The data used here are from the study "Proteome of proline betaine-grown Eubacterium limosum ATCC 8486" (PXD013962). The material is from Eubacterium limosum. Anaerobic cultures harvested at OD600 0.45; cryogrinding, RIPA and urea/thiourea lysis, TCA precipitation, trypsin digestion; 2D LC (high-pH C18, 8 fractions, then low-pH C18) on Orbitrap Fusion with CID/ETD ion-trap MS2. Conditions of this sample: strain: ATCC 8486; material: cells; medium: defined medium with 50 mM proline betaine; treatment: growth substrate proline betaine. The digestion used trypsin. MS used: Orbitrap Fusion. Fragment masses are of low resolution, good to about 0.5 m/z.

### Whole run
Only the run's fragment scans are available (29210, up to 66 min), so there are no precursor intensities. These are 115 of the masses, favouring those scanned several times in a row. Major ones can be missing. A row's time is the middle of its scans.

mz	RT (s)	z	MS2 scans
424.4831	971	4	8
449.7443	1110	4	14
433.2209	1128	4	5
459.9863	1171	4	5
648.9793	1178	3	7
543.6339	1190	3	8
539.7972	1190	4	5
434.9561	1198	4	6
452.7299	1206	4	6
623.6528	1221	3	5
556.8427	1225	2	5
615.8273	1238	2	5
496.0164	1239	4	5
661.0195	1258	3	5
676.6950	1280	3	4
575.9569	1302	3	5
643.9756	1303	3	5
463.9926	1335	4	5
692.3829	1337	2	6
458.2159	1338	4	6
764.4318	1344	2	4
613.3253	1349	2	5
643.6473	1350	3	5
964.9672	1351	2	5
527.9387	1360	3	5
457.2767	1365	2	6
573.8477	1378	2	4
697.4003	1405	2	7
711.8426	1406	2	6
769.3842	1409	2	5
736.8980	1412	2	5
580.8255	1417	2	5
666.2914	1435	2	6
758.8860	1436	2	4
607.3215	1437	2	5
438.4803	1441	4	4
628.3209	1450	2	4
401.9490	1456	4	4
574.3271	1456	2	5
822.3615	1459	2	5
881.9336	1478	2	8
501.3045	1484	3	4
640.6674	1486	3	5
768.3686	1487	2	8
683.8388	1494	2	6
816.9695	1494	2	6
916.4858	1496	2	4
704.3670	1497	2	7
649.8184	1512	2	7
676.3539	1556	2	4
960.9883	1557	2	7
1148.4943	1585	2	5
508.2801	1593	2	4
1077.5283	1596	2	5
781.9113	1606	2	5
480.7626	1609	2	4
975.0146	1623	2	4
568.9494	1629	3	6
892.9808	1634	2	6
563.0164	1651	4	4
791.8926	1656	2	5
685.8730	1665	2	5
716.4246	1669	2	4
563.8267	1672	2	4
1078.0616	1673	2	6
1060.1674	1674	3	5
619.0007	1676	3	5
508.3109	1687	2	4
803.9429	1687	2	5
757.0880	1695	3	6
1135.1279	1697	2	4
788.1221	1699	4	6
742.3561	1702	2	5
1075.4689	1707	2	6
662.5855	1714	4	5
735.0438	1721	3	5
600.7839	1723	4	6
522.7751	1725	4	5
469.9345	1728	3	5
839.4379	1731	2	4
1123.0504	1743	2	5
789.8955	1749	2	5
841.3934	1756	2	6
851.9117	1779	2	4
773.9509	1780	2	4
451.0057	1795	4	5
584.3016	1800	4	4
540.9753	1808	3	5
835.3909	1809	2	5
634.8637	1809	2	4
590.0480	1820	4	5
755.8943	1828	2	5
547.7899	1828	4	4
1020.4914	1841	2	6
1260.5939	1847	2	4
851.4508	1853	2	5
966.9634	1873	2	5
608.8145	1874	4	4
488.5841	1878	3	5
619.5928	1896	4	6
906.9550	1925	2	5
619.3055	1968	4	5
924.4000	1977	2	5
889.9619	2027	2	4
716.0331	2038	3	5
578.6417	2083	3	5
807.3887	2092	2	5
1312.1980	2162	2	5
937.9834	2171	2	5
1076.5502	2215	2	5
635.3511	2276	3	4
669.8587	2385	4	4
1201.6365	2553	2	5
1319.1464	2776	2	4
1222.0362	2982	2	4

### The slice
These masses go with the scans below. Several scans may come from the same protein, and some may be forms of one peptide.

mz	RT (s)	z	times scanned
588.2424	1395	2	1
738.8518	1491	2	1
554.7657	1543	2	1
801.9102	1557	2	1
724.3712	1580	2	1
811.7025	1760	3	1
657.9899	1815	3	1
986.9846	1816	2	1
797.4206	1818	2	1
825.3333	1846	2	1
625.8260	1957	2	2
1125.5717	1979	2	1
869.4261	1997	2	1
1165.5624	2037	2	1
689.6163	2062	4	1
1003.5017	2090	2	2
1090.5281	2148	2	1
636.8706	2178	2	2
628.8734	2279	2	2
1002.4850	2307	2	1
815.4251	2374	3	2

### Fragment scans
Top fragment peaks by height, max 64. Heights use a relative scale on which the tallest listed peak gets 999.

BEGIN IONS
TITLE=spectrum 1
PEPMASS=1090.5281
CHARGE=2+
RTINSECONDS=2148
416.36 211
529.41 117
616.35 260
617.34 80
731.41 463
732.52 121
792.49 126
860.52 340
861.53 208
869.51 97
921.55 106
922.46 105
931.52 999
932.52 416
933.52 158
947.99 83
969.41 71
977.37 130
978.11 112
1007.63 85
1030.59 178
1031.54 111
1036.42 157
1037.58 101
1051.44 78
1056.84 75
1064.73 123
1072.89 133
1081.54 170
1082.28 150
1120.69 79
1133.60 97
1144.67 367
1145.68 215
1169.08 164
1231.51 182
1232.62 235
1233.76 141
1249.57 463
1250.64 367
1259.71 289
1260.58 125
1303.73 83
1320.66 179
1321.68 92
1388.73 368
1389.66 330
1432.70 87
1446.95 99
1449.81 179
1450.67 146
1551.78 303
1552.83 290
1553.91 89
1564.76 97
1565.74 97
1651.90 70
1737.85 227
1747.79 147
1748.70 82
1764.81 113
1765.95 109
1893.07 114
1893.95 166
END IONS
Call: LLTDWYEDNVAEDSIQLR (prob. 0.99)
Source protein: V-type ATP synthase alpha chain (atpA, A0AAC9QWM9)
Annotation: y3 at 416.36, y4 at 529.41, y5 at 616.35, y5 iso1 at 617.34, y6 at 731.41, y6 iso1 at 732.52, b6 at 792.49, y7 at 860.52, y7 iso1 at 861.53, y14^2+ at 869.51, b7 at 921.55, y8 at 931.52, y8 iso1 at 932.52, y9 at 1030.59, y9 iso1 at 1031.54, b8 at 1036.42, b8 iso1 at 1037.58, parent-18^2+ at 1081.54, b9-17 at 1133.60, y10 at 1144.67, y10 iso1 at 1145.68, b10-17 at 1232.62, b10-17 iso1 at 1233.76, b10 at 1249.57, b10 iso1 at 1250.64, y11 at 1259.71, y11 iso1 at 1260.58, b11 at 1320.66, b11 iso1 at 1321.68, y12 at 1388.73, y12 iso1 at 1389.66, b12-17 at 1432.70, b12 at 1449.81, b12 iso1 at 1450.67, y13 at 1551.78, y13 iso1 at 1552.83, b13 at 1564.76, b13 iso1 at 1565.74, b14 at 1651.90, y14 at 1737.85, b15-17 at 1747.79, b15-17 iso1 at 1748.70, b15 at 1764.81, b15 iso1 at 1765.95

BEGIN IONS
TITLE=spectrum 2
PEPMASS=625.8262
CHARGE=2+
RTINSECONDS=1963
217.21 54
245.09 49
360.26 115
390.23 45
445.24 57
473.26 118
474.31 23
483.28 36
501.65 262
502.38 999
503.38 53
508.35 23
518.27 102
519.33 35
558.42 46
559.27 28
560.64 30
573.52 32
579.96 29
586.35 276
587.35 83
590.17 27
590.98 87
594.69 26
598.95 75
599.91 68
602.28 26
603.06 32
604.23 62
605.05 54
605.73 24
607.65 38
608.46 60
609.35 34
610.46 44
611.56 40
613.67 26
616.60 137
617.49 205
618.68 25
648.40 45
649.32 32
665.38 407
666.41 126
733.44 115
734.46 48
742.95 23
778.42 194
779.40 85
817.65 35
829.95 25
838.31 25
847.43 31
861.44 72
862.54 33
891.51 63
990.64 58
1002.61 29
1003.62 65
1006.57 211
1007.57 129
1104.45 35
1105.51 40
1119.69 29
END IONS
Call: MLDLLFQENK (prob. 0.99)
Source protein: V-type ATP synthase alpha chain (atpA, A0AAC9QWM9)
Annotation: a2 at 217.21, b2 at 245.09, b3 at 360.26, y3 at 390.23, a4 at 445.24, b4 at 473.26, b4 iso1 at 474.31, y4 at 518.27, y4 iso1 at 519.33, b5 at 586.35, b5 iso1 at 587.35, parent-18^2+ at 616.60, y5-17 at 648.40, y5 at 665.38, y5 iso1 at 666.41, b6 at 733.44, b6 iso1 at 734.46, y6 at 778.42, y6 iso1 at 779.40, b7 at 861.44, b7 iso1 at 862.54, y7 at 891.51, b8 at 990.64, y8 at 1006.57, y8 iso1 at 1007.57, y9 at 1119.69

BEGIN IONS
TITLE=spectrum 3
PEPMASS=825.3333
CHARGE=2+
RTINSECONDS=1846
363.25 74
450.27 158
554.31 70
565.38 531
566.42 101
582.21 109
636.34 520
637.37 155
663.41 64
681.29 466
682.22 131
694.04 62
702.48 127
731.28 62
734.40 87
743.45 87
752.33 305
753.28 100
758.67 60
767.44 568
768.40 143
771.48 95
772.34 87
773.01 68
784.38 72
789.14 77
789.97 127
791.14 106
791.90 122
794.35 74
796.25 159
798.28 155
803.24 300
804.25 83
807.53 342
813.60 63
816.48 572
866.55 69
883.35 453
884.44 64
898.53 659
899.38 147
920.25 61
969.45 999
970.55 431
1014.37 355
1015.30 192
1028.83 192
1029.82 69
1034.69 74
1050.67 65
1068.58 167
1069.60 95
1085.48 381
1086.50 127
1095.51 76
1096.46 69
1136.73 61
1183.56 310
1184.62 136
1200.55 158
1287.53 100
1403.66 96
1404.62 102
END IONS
Call: DMGYDVAMMADSTSR (prob. 0.99)
Source protein: V-type ATP synthase alpha chain (atpA, A0AAC9QWM9)
Annotation: y3 at 363.25, y4 at 450.27, a5 at 554.31, y5 at 565.38, y5 iso1 at 566.42, b5 at 582.21, y6 at 636.34, y6 iso1 at 637.37, b6-18 at 663.41, b6 at 681.29, b6 iso1 at 682.22, y13^2+ at 702.48, b7-18 at 734.40, b7 at 752.33, b7 iso1 at 753.28, y7 at 767.44, y7 iso1 at 768.40, parent-18^2+ at 816.48, b8 at 883.35, b8 iso1 at 884.44, y8 at 898.53, y8 iso1 at 899.38, y9 at 969.45, y9 iso1 at 970.55, b9 at 1014.37, b9 iso1 at 1015.30, y10 at 1068.58, y10 iso1 at 1069.60, b10 at 1085.48, b10 iso1 at 1086.50, y11 at 1183.56, y11 iso1 at 1184.62, b11 at 1200.55, b12 at 1287.53, y13 at 1403.66, y13 iso1 at 1404.62

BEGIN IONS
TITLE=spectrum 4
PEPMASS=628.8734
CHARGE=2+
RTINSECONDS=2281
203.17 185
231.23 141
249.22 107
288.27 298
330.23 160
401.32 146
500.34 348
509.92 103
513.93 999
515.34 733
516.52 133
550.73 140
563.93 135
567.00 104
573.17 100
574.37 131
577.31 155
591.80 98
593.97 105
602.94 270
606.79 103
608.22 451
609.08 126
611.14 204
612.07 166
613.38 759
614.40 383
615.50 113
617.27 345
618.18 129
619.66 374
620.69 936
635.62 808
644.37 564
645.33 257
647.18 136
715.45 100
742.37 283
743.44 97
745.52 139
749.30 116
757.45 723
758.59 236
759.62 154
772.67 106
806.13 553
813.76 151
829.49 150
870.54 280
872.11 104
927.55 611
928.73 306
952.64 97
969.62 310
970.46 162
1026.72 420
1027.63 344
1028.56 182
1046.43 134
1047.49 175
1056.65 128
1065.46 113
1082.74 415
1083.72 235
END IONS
Call: MVVGLLENLLR (prob. 0.99)
Source protein: GTP cyclohydrolase 1 type 2 homolog (PTZ04_03100, A0ABT5UKA8)
Annotation: a2 at 203.17, b2 at 231.23, y2 at 288.27, b3 at 330.23, y3 at 401.32, b5 at 500.34, y9^2+ at 513.93, y4 at 515.34, y4 iso1 at 516.52, b6 at 613.38, b6 iso1 at 614.40, parent-18^2+ at 619.66, parent-17^2+ at 620.69, y5 at 644.37, y5 iso1 at 645.33, b7 at 742.37, b7 iso1 at 743.44, y6 at 757.45, y6 iso1 at 758.59, y7 at 870.54, y8 at 927.55, y8 iso1 at 928.73, b9 at 969.62, b9 iso1 at 970.46, y9 at 1026.72, y9 iso1 at 1027.63, b10 at 1082.74, b10 iso1 at 1083.72

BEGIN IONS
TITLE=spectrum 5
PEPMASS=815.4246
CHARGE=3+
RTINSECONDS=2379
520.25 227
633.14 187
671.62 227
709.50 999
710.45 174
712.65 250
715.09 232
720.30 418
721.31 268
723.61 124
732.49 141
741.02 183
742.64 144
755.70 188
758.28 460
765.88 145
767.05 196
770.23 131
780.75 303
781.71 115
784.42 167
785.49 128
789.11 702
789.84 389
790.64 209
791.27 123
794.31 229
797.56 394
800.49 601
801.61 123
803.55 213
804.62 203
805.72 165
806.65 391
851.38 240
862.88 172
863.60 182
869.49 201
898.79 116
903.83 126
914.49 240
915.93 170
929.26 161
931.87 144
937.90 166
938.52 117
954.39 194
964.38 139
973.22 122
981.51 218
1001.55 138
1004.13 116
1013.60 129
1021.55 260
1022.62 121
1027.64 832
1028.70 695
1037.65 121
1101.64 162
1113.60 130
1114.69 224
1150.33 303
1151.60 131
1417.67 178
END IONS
Call: IQEISPVFIPEGIGLMSIDEEK (prob. 0.99)
Source protein: V-type ATP synthase alpha chain (atpA, A0AAC9QWM9)
Annotation: y4 at 520.25, y13^2+ at 709.50, b13^2+ at 712.65, y6 at 720.30, b14^2+ at 741.02, y14^2+ at 765.88, b15^2+ at 797.56, y7 at 851.38, b8 at 914.49, y8 at 964.38, y9 at 1021.55, y9 iso1 at 1022.62, b9 at 1027.64, b9 iso1 at 1028.70, y19^2+ at 1037.65, y13 at 1417.67

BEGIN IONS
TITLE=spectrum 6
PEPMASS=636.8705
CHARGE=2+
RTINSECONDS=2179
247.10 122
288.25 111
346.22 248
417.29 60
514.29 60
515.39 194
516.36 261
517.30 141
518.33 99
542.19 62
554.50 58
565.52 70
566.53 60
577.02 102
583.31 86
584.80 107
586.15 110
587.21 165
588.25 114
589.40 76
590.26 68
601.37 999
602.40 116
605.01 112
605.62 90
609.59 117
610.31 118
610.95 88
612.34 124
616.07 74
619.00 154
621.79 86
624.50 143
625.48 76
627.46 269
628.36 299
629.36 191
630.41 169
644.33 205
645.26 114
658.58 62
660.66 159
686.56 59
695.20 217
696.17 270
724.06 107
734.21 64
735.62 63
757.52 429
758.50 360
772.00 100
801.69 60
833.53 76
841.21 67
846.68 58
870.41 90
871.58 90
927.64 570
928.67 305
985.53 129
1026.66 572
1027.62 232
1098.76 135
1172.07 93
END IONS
Relative to scan 4, the neutral mass is about 15.99 Da heavier. Recurring here: scan 4's y2, y4, y5, y6, y8 and y9. Shifted by that mass: that scan's b2 to 247.10, b3 to 346.22, b5 to 516.36, b9 to 985.53, b10 to 1098.76.
Call: M(ox)VVGLLENLLR (prob. 0.99)
Source protein: GTP cyclohydrolase 1 type 2 homolog (PTZ04_03100, A0ABT5UKA8)
Annotation: b2 at 247.10, y2 at 288.25, b3 at 346.22, y4 at 515.39, b5 at 516.36, y10-18^2+ at 554.50, y5 at 644.33, y5 iso1 at 645.26, y6 at 757.52, y8 at 927.64, y8 iso1 at 928.67, b9 at 985.53, y9 at 1026.66, y9 iso1 at 1027.62, b10 at 1098.76

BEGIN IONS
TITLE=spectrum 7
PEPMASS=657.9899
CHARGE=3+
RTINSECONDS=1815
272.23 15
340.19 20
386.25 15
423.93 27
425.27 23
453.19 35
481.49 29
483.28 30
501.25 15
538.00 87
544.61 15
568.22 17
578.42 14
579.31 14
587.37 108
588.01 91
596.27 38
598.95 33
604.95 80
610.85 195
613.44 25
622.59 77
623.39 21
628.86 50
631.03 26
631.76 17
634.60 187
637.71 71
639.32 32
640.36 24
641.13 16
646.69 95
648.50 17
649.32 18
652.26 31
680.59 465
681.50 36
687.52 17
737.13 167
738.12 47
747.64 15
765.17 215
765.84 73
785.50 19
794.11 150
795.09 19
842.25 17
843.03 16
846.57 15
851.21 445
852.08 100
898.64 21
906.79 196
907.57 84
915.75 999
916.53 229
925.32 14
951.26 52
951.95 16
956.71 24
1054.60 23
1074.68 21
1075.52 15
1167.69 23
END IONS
Call: AAENNLWVIDAGHFGTEK (prob. 0.50); or AAENNLWVLDAGHFGTEK (prob. 0.50)
Leucine and isoleucine cannot be told apart here.
Source protein: GTP cyclohydrolase 1 type 2 homolog (PTZ04_03100, A0ABT5UKA8)
Annotation, taking the likeliest candidate: y8^2+ at 423.93, y9^2+ at 481.49, b5-17 at 483.28, y10^2+ at 538.00, y11^2+ at 587.37, b6-17 at 596.27, y16^3+ at 610.85, b6 at 613.44, y17^3+ at 634.60, parent-18^3+ at 652.26, y12^2+ at 680.59, y13^2+ at 737.13, y14^2+ at 794.11, y15^2+ at 851.21, b8 at 898.64, y16-18^2+ or y16-17^2+ at 906.79, y16^2+ at 915.75, y17^2+ at 951.26, y10 at 1074.68, y10 iso1 at 1075.52

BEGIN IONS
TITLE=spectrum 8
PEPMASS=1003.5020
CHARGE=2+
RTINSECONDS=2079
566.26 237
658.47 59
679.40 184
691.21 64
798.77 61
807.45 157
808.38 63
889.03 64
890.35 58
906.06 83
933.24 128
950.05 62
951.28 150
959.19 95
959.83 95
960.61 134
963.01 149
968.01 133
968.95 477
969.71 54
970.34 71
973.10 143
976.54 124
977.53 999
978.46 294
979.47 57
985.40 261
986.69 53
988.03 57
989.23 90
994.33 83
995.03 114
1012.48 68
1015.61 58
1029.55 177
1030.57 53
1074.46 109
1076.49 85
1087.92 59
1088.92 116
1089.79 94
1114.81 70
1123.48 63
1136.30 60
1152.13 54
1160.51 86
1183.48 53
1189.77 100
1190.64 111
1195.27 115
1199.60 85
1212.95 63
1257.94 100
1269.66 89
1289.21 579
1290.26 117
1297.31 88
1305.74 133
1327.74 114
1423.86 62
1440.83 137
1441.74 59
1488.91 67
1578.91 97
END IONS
Call: NLAESWDNVGLQIGSFQK (prob. 0.99)
Source protein: GTP cyclohydrolase 1 type 2 homolog (PTZ04_03100, A0ABT5UKA8)
Annotation: y5 at 566.26, y6 at 679.40, y7 at 807.45, y7 iso1 at 808.38, y9 at 977.53, y9 iso1 at 978.46, parent-18^2+ at 994.33, b9-17 at 1012.48, b9 at 1029.55, b9 iso1 at 1030.57, y10 at 1076.49, y11 at 1190.64, b11 at 1199.60, y12 at 1305.74, b12 at 1327.74, b13 at 1440.83, b13 iso1 at 1441.74, y14 at 1578.91

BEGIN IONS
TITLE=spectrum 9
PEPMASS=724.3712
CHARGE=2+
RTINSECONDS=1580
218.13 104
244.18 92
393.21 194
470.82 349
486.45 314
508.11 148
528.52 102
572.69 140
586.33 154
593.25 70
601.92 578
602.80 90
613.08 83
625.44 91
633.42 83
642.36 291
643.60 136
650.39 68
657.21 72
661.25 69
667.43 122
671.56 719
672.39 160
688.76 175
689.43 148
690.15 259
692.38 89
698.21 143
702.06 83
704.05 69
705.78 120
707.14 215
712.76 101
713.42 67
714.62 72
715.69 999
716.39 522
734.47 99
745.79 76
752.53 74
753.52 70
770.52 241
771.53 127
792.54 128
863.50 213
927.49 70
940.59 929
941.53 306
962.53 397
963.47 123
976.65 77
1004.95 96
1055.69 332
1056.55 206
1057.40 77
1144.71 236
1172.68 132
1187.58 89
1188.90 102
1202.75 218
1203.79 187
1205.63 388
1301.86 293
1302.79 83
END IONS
Call: NMFDGIQRPLEK (prob. 0.99)
Source protein: V-type ATP synthase alpha chain (atpA, A0AAC9QWM9)
Annotation: a2 at 218.13, b3 at 393.21, y8^2+ at 470.82, y4 at 486.45, b4 at 508.11, y9^2+ at 528.52, y10^2+ at 601.92, y5-17 at 625.44, y5 or b11-18^2+ at 642.36, a6 at 650.39, b6-17 at 661.25, y11^2+ at 667.43, parent-18^2+ at 715.69, y6-18 at 752.53, y6 at 770.52, y6 iso1 at 771.53, y8 at 940.59, y8 iso1 at 941.53, b8 at 962.53, b8 iso1 at 963.47, y9 at 1055.69, y9 iso1 at 1056.55, a10 at 1144.71, b10 at 1172.68, y10 at 1202.75, y10 iso1 at 1203.79

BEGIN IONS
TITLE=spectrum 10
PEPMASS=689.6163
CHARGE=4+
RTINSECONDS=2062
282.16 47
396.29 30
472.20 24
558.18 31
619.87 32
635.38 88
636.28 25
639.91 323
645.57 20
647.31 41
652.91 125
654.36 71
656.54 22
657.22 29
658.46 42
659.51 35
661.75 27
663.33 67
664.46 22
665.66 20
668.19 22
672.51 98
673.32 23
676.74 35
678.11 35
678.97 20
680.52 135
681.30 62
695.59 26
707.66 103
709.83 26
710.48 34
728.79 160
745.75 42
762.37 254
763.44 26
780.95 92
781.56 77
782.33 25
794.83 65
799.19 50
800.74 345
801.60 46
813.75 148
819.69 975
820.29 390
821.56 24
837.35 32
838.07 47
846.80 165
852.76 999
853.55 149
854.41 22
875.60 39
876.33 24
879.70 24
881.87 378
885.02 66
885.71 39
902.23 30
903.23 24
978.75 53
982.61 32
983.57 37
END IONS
Call: LSVGDTVKPGQIFGTVQETLMIEHR (prob. 0.99)
Source protein: V-type ATP synthase alpha chain (atpA, A0AAC9QWM9)
Annotation: b3-18 at 282.16, b5 at 472.20, y17^3+ at 652.91, b7-18 at 654.36, y12^2+ at 707.66, y19^3+ at 728.79, y20^3+ at 762.37, y13^2+ at 780.95, b16^2+ or y21^3+ at 800.74, y22-18^3+ or y22-17^3+ at 813.75, y22^3+ at 819.69, y23-18^3+ or y23-17^3+ at 846.80, y23^3+ at 852.76, y24^3+ at 881.87

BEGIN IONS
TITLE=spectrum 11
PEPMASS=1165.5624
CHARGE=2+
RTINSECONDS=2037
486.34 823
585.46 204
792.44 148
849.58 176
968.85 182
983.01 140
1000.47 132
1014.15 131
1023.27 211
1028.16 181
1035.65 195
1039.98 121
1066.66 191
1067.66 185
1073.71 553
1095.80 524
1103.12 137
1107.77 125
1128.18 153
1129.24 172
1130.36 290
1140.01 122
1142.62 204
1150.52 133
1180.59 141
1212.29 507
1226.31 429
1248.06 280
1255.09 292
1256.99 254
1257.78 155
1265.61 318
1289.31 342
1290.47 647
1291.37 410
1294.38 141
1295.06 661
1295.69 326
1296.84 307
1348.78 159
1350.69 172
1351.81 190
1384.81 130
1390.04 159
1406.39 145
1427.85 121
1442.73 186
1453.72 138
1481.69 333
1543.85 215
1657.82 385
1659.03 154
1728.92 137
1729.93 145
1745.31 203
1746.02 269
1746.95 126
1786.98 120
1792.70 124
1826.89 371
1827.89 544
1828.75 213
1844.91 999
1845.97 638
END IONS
Call: VGFLQQNTFDDTDTYVPLEK (prob. 0.99)
Source protein: V-type ATP synthase alpha chain (atpA, A0AAC9QWM9)
Annotation: y4 at 486.34, y5 at 585.46, y7 at 849.58, y17^2+ at 1014.15, b9 at 1035.65, b10 at 1150.52, y10 at 1180.59, b11 at 1265.61, y11 at 1295.69, y11 iso1 at 1296.84, y12 at 1442.73, a13 at 1453.72, b13 at 1481.69, y13 at 1543.85, y14 at 1657.82, b16-18 at 1826.89, b16-17 at 1827.89, b16-17 iso1 at 1828.75, b16 at 1844.91, b16 iso1 at 1845.97

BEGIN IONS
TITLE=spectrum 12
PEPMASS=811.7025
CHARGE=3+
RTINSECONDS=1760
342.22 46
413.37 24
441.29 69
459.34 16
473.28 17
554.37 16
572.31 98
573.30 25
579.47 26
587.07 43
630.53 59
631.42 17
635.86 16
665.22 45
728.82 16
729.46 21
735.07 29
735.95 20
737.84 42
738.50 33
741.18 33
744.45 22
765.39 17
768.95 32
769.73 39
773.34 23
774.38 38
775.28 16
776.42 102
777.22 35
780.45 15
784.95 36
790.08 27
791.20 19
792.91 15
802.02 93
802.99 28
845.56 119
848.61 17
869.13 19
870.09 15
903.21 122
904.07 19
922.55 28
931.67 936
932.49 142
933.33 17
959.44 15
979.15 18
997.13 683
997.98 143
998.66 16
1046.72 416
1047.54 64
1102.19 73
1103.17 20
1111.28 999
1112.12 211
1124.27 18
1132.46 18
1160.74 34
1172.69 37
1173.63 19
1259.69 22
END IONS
Call: IVEVMGDSGAGFIGNYSHC(cam)TYR (prob. 0.99)
Source protein: GTP cyclohydrolase 1 type 2 homolog (PTZ04_03100, A0ABT5UKA8)
Annotation: b3 at 342.22, b4 at 441.29, b5 at 572.31, y9^2+ at 579.47, y12^2+ at 737.84, y20^3+ at 741.18, b7 at 744.45, y13^2+ at 773.34, y14^2+ at 802.02, y15^2+ at 845.56, y16^2+ at 903.21, y17-18^2+ at 922.55, y17^2+ at 931.67, y18^2+ at 997.13, y19^2+ at 1046.72, y20^2+ at 1111.28, y21^2+ at 1160.74

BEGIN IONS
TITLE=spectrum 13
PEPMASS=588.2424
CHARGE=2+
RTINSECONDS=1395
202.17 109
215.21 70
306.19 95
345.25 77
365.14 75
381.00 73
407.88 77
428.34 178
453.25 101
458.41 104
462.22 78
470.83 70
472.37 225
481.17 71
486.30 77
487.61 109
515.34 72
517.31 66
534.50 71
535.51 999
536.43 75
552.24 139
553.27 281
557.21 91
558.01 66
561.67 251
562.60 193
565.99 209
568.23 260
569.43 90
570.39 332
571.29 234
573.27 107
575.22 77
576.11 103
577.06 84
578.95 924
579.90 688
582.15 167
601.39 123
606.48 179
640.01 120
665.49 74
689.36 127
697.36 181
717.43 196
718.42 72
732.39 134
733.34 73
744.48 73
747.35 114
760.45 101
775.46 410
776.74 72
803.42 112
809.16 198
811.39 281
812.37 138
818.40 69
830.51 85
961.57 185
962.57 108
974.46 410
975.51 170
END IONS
Call: SNYNEDFMR (prob. 0.99)
Source protein: GTP cyclohydrolase 1 type 2 homolog (PTZ04_03100, A0ABT5UKA8)
Annotation: b2 at 202.17, y2 at 306.19, b3 at 365.14, y3 at 453.25, b4-17 at 462.22, y4 at 568.23, parent-18^2+ at 578.95, y5 at 697.36, y6 at 811.39, y6 iso1 at 812.37, y7 at 974.46, y7 iso1 at 975.51

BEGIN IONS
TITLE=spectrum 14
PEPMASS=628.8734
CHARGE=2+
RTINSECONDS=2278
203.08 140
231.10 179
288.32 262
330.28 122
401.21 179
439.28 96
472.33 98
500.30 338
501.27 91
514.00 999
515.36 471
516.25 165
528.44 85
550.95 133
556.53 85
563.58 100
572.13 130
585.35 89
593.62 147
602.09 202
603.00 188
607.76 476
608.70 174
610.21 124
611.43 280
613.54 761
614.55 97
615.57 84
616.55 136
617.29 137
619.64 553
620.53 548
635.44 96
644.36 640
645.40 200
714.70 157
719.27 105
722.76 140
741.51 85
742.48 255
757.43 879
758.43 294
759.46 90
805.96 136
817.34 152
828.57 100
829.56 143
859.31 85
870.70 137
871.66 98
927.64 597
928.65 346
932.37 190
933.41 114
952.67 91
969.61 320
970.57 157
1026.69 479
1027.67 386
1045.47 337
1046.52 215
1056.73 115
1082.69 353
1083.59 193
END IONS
The same precursor as scan 4 and at about the same time. Recurring here: scan 4's y3, y4, y5, y6, y7, y8, y9 and y9^2+.
Call: MVVGLLENLLR (prob. 0.99)
Source protein: GTP cyclohydrolase 1 type 2 homolog (PTZ04_03100, A0ABT5UKA8)
Annotation: a2 at 203.08, b2 at 231.10, y2 at 288.32, b3 at 330.28, y3 at 401.21, a5 at 472.33, b5 at 500.30, b5 iso1 at 501.27, y9^2+ at 514.00, y4 at 515.36, y4 iso1 at 516.25, y10^2+ at 563.58, b6 at 613.54, b6 iso1 at 614.55, parent-18^2+ at 619.64, y5 at 644.36, y5 iso1 at 645.40, b7 at 742.48, y6 at 757.43, y6 iso1 at 758.43, a8 at 828.57, y7 at 870.70, y7 iso1 at 871.66, y8 at 927.64, y8 iso1 at 928.65, b9-17 at 952.67, b9 at 969.61, b9 iso1 at 970.57, y9 at 1026.69, y9 iso1 at 1027.67, b10 at 1082.69, b10 iso1 at 1083.59

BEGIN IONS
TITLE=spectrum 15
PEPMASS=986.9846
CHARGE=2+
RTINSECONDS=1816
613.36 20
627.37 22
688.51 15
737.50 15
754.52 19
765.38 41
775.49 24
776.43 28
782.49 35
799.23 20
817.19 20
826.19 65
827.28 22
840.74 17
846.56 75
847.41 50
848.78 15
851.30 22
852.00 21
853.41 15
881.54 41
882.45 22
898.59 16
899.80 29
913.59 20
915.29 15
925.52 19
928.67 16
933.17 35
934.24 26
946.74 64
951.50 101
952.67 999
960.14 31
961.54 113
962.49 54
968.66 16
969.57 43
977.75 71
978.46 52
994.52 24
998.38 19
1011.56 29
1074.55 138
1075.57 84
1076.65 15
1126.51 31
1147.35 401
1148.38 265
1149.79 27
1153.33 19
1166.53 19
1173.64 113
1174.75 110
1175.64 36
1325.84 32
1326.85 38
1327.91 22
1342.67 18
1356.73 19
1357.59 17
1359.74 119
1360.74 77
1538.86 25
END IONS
Call: AAENNLWVIDAGHFGTEK selected as M+1 (prob. 0.90); or AAENNLWVLDAGHFGTEK selected as M+1 (prob. 0.10)
Leucine and isoleucine cannot be told apart here.
Source protein: GTP cyclohydrolase 1 type 2 homolog (PTZ04_03100, A0ABT5UKA8)
Annotation, taking the likeliest candidate: b6 at 613.36, y7 at 775.49, b7-17 at 782.49, y8 at 846.56, y8 iso1 at 847.41, b8-17 at 881.54, b8-17 iso1 at 882.45, y9 at 961.54, y9 iso1 at 962.49, b9-17 at 994.52, b9 at 1011.56, y10 at 1074.55, y10 iso1 at 1075.57, b10 at 1126.51, y11 at 1173.64, y12 at 1359.74, y12 iso1 at 1360.74, b14 at 1538.86

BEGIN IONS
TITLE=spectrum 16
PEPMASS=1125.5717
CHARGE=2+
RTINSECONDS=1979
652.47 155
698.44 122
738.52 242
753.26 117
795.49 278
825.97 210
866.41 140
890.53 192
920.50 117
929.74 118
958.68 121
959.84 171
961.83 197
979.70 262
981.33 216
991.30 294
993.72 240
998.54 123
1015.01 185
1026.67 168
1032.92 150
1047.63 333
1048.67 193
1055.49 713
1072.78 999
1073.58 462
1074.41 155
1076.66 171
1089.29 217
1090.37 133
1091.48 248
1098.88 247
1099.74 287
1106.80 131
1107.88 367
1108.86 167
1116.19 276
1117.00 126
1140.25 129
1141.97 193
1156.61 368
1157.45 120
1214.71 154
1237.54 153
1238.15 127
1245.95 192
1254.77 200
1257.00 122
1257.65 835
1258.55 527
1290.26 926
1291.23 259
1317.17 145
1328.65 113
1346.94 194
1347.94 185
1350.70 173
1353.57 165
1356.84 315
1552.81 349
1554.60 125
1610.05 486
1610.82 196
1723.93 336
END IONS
Call: GVISGINGPVVTGTNMTAFQMR (prob. 0.99)
Source protein: V-type ATP synthase alpha chain (atpA, A0AAC9QWM9)
Annotation: y5 at 652.47, b8 at 698.44, b9 at 795.49, y19^2+ at 991.30, b11 at 993.72, y8 at 998.54, y20^2+ at 1047.63, b12-18 at 1076.66, y9 at 1099.74, y10 at 1156.61, y10 iso1 at 1157.45, y11 at 1257.65, y11 iso1 at 1258.55, y12 at 1356.84, y14 at 1552.81, y15 at 1610.05, y16 at 1723.93

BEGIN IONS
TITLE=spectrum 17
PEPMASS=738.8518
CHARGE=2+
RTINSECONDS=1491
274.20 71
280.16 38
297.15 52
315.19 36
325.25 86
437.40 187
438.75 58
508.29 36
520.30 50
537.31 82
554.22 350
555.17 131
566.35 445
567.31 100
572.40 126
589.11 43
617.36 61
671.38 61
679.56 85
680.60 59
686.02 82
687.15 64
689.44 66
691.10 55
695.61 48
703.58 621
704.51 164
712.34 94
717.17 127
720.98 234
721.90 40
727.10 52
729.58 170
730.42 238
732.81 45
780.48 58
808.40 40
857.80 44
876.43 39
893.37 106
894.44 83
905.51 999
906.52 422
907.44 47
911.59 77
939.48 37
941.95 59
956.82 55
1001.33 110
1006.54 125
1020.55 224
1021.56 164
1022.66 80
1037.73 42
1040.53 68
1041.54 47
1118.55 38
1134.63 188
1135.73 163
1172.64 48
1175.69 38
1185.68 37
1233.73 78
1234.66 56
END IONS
Call: ENVNDPEIEYVR (prob. 0.99)
Source protein: GTP cyclohydrolase 1 type 2 homolog (PTZ04_03100, A0ABT5UKA8)
Annotation: y2 at 274.20, a3 at 315.19, b3-18 at 325.25, y3 at 437.40, b5-18 at 554.22, b5-18 iso1 at 555.17, y4 at 566.35, y4 iso1 at 567.31, b5 at 572.40, y10^2+ at 617.36, y5 at 679.56, b7-18 at 780.48, y6 at 808.40, y7 at 905.51, y7 iso1 at 906.52, b8 at 911.59, y8 at 1020.55, y8 iso1 at 1021.56, b9 at 1040.53, b9 iso1 at 1041.54, y9 at 1134.63, y9 iso1 at 1135.73, a10 at 1175.69, b10-18 at 1185.68, y10 at 1233.73, y10 iso1 at 1234.66

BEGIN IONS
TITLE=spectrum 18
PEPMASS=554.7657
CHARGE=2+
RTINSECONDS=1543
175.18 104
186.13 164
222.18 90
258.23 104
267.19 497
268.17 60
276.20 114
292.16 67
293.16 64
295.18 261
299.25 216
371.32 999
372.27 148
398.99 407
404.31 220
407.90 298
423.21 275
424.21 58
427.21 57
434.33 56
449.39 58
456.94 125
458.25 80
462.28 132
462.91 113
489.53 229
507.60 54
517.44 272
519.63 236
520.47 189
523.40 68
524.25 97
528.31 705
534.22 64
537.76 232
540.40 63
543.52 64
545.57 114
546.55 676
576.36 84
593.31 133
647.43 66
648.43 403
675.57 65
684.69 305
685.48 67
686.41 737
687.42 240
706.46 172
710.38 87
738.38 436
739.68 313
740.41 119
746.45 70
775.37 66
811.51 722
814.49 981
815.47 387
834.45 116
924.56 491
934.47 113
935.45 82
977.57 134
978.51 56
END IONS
Call: MYQEWPVR (prob. 0.99)
Source protein: V-type ATP synthase alpha chain (atpA, A0AAC9QWM9)
Annotation: y1 at 175.18, a2 at 267.19, b2 at 295.18, y3 at 371.32, y3 iso1 at 372.27, y6^2+ at 407.90, b3 at 423.21, b3 iso1 at 424.21, y7^2+ at 489.53, a4 at 524.25, b4-18 at 534.22, y4-17 at 540.40, y5 at 686.41, y5 iso1 at 687.42, a5 at 710.38, b5 at 738.38, y6 at 814.49, y6 iso1 at 815.47, b7 at 934.47, b7 iso1 at 935.45, y7 at 977.57, y7 iso1 at 978.51

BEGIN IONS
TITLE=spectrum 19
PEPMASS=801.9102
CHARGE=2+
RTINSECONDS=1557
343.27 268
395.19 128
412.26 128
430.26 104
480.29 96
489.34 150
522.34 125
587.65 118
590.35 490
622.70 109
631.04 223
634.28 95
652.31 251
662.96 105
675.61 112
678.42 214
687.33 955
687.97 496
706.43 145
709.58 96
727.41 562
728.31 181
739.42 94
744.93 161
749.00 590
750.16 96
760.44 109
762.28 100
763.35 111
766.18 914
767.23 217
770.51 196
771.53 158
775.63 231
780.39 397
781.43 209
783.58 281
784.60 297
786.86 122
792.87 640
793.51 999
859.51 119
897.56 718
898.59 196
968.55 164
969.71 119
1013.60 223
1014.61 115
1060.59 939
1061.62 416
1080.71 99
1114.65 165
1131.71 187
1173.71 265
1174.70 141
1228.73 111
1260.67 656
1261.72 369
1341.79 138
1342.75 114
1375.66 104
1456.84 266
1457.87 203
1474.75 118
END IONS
Call: NDISLYVAHTNLDK (prob. 0.99)
Source protein: GTP cyclohydrolase 1 type 2 homolog (PTZ04_03100, A0ABT5UKA8)
Annotation: b3 at 343.27, b4-18 at 412.26, b4 at 430.26, y4 at 489.34, y10^2+ at 587.65, y5 at 590.35, y11^2+ at 631.04, a6 at 678.42, y12^2+ at 687.33, b6 at 706.43, y6 at 727.41, y6 iso1 at 728.31, y13^2+ at 744.93, parent-18^2+ at 792.87, b8-17 at 859.51, y8 at 897.56, y8 iso1 at 898.59, b9 at 1013.60, b9 iso1 at 1014.61, y9 at 1060.59, y9 iso1 at 1061.62, b10 at 1114.65, y10 at 1173.71, y10 iso1 at 1174.70, b11 at 1228.73, y11 at 1260.67, y11 iso1 at 1261.72, b12 at 1341.79, b12 iso1 at 1342.75, b13 at 1456.84, b13 iso1 at 1457.87

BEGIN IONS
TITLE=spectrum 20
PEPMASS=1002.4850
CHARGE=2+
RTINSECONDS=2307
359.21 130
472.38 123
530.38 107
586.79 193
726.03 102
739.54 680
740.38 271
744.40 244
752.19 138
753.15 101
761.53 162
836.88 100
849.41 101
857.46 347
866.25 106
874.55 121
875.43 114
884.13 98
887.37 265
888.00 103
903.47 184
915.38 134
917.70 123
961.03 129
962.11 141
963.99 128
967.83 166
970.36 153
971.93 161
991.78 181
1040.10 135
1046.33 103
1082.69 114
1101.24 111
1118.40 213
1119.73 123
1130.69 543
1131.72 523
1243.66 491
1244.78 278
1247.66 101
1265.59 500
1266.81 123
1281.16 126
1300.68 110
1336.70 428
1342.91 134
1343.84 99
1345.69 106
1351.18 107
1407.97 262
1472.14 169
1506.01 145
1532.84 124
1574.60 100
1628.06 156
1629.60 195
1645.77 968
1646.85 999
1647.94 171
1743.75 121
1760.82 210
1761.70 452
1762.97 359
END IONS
Call: GNEMTEVIEDFPGLIDPK (prob. 0.99)
Source protein: V-type ATP synthase alpha chain (atpA, A0AAC9QWM9)
Annotation: y3 at 359.21, y4 at 472.38, y7 at 739.54, y7 iso1 at 740.38, b7-17 at 744.40, b7 at 761.53, b8-17 at 857.46, b8 at 874.55, b10 at 1118.40, y10 at 1130.69, y11 at 1243.66, y11 iso1 at 1244.78, b11-18 at 1247.66, b11 at 1265.59, y12 at 1342.91, y12 iso1 at 1343.84, b12-17 at 1345.69, b14 at 1532.84, b15 at 1645.77, b15 iso1 at 1646.85, b16-17 at 1743.75, b16 at 1760.82

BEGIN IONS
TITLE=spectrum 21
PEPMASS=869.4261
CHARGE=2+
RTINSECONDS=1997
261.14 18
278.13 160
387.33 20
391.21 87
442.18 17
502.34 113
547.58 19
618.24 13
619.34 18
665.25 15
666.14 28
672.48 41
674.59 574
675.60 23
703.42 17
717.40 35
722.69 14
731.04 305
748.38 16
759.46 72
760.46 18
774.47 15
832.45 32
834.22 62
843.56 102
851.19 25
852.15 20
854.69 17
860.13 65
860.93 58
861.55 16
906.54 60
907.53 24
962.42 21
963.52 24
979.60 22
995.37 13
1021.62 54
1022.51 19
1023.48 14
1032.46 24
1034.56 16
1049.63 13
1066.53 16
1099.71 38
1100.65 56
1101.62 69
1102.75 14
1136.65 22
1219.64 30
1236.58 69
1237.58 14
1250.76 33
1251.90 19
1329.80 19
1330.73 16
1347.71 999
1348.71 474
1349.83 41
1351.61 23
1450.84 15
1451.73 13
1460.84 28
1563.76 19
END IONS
Call: YNIPNDDFSGIDVLR (prob. 0.99)
Source protein: V-type ATP synthase alpha chain (atpA, A0AAC9QWM9)
Annotation: b2-17 at 261.14, b2 at 278.13, y3 at 387.33, b3 at 391.21, y4 at 502.34, y6 at 672.48, y12^2+ at 674.59, b6 at 717.40, y13^2+ at 731.04, y7 at 759.46, y7 iso1 at 760.46, b7 at 832.45, y8 at 906.54, y8 iso1 at 907.53, b8-17 at 962.42, b8 at 979.60, y9 at 1021.62, y9 iso1 at 1022.51, b9 at 1066.53, y10 at 1136.65, b11-17 at 1219.64, b11 at 1236.58, b11 iso1 at 1237.58, y11 at 1250.76, y11 iso1 at 1251.90, y12 at 1347.71, y12 iso1 at 1348.71, b12 at 1351.61, y13 at 1460.84, b14 at 1563.76

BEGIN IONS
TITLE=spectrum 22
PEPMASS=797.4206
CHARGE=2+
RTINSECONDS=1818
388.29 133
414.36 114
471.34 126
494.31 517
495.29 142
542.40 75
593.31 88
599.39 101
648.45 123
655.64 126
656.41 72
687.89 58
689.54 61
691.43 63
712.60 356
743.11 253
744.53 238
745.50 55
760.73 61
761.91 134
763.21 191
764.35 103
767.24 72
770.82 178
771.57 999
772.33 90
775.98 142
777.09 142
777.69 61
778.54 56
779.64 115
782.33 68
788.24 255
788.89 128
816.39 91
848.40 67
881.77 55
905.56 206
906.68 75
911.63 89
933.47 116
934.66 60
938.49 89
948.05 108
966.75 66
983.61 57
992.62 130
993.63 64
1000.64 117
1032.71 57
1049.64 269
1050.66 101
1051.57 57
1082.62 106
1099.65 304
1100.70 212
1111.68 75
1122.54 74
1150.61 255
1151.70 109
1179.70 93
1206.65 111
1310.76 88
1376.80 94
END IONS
Call: VALC(cam)TGSGAEFIGLAK (prob. 0.99)
Source protein: GTP cyclohydrolase 1 type 2 homolog (PTZ04_03100, A0ABT5UKA8)
Annotation: y4 at 388.29, y6 at 648.45, b7 at 689.54, y14^2+ at 712.60, y8 at 848.40, y9 at 905.56, y9 iso1 at 906.68, y10 at 992.62, y10 iso1 at 993.63, y11-17 at 1032.71, y11 at 1049.64, y11 iso1 at 1050.66, y12 at 1150.61, y12 iso1 at 1151.70, b12 at 1206.65, y13 at 1310.76, b14 at 1376.80

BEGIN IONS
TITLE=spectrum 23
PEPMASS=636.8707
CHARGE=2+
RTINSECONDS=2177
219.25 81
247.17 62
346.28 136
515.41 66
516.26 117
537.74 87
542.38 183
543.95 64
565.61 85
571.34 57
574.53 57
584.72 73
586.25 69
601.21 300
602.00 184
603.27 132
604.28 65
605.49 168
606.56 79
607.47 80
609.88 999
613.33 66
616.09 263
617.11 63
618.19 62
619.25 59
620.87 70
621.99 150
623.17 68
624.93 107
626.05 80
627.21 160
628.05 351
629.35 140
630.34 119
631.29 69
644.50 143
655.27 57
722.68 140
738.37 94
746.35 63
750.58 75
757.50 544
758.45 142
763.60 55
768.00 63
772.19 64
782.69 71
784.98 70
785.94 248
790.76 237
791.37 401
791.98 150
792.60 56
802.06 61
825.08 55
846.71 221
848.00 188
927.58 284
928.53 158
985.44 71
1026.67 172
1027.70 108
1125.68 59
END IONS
Same precursor as scan 6 and at about the same time. Shared peaks include scan 6's b3, b5, b9, y4, y5, y6, y8 and y9.
Call: M(ox)VVGLLENLLR (prob. 0.99)
Source protein: GTP cyclohydrolase 1 type 2 homolog (PTZ04_03100, A0ABT5UKA8)
Annotation: a2 at 219.25, b2 at 247.17, b3 at 346.28, y4 at 515.41, b5 at 516.26, parent-18^2+ at 628.05, b6 at 629.35, y5 at 644.50, y6 at 757.50, b7 at 758.45, y8 at 927.58, y8 iso1 at 928.53, b9 at 985.44, y9 at 1026.67, y9 iso1 at 1027.70, y10 at 1125.68

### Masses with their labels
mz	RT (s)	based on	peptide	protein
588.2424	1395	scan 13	SNYNEDFMR	GTP cyclohydrolase 1 type 2 homolog (A0ABT5UKA8)
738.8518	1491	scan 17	ENVNDPEIEYVR	GTP cyclohydrolase 1 type 2 homolog (A0ABT5UKA8)
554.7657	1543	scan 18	MYQEWPVR	atpA
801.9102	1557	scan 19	NDISLYVAHTNLDK	GTP cyclohydrolase 1 type 2 homolog (A0ABT5UKA8)
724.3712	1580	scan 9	NMFDGIQRPLEK	atpA
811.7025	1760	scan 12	IVEVMGDSGAGFIGNYSHC(cam)TYR	GTP cyclohydrolase 1 type 2 homolog (A0ABT5UKA8)
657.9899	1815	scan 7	AAENNLWVIDAGHFGTEK (I or L uncertain)	GTP cyclohydrolase 1 type 2 homolog (A0ABT5UKA8)
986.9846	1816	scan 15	AAENNLWVIDAGHFGTEK selected as M+1	GTP cyclohydrolase 1 type 2 homolog (A0ABT5UKA8)
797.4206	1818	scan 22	VALC(cam)TGSGAEFIGLAK	GTP cyclohydrolase 1 type 2 homolog (A0ABT5UKA8)
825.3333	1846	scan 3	DMGYDVAMMADSTSR	atpA
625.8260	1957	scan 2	MLDLLFQENK	atpA
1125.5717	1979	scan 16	GVISGINGPVVTGTNMTAFQMR	atpA
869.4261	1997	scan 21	YNIPNDDFSGIDVLR	atpA
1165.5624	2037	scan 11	VGFLQQNTFDDTDTYVPLEK	atpA
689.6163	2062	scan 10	LSVGDTVKPGQIFGTVQETLMIEHR	atpA
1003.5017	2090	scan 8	NLAESWDNVGLQIGSFQK	GTP cyclohydrolase 1 type 2 homolog (A0ABT5UKA8)
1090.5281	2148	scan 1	LLTDWYEDNVAEDSIQLR	atpA
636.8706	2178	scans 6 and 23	M(ox)VVGLLENLLR	GTP cyclohydrolase 1 type 2 homolog (A0ABT5UKA8)
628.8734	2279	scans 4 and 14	MVVGLLENLLR	GTP cyclohydrolase 1 type 2 homolog (A0ABT5UKA8)
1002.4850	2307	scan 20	GNEMTEVIEDFPGLIDPK	atpA
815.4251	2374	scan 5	IQEISPVFIPEGIGLMSIDEEK	atpA

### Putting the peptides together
- Scans 1, 2, 3, 5, 9, 10, 11, 16, 18, 20 and 21: 11 peptides of V-type ATP synthase alpha chain (atpA, A0AAC9QWM9). These scans cover residues 11-32, 89-122, 130-154, 195-202, 271-288, 327-341, 446-463, 466-475, 504-523 and 565-579 of its 595 residues.
- Scans 4, 6, 7, 8, 12, 13, 14, 15, 17, 19, 22 and 23: 8 peptides of GTP cyclohydrolase 1 type 2 homolog (PTZ04_03100, A0ABT5UKA8). These scans cover residues 19-36, 93-106, 150-171, 286-301 and 321-370 of its 372 residues.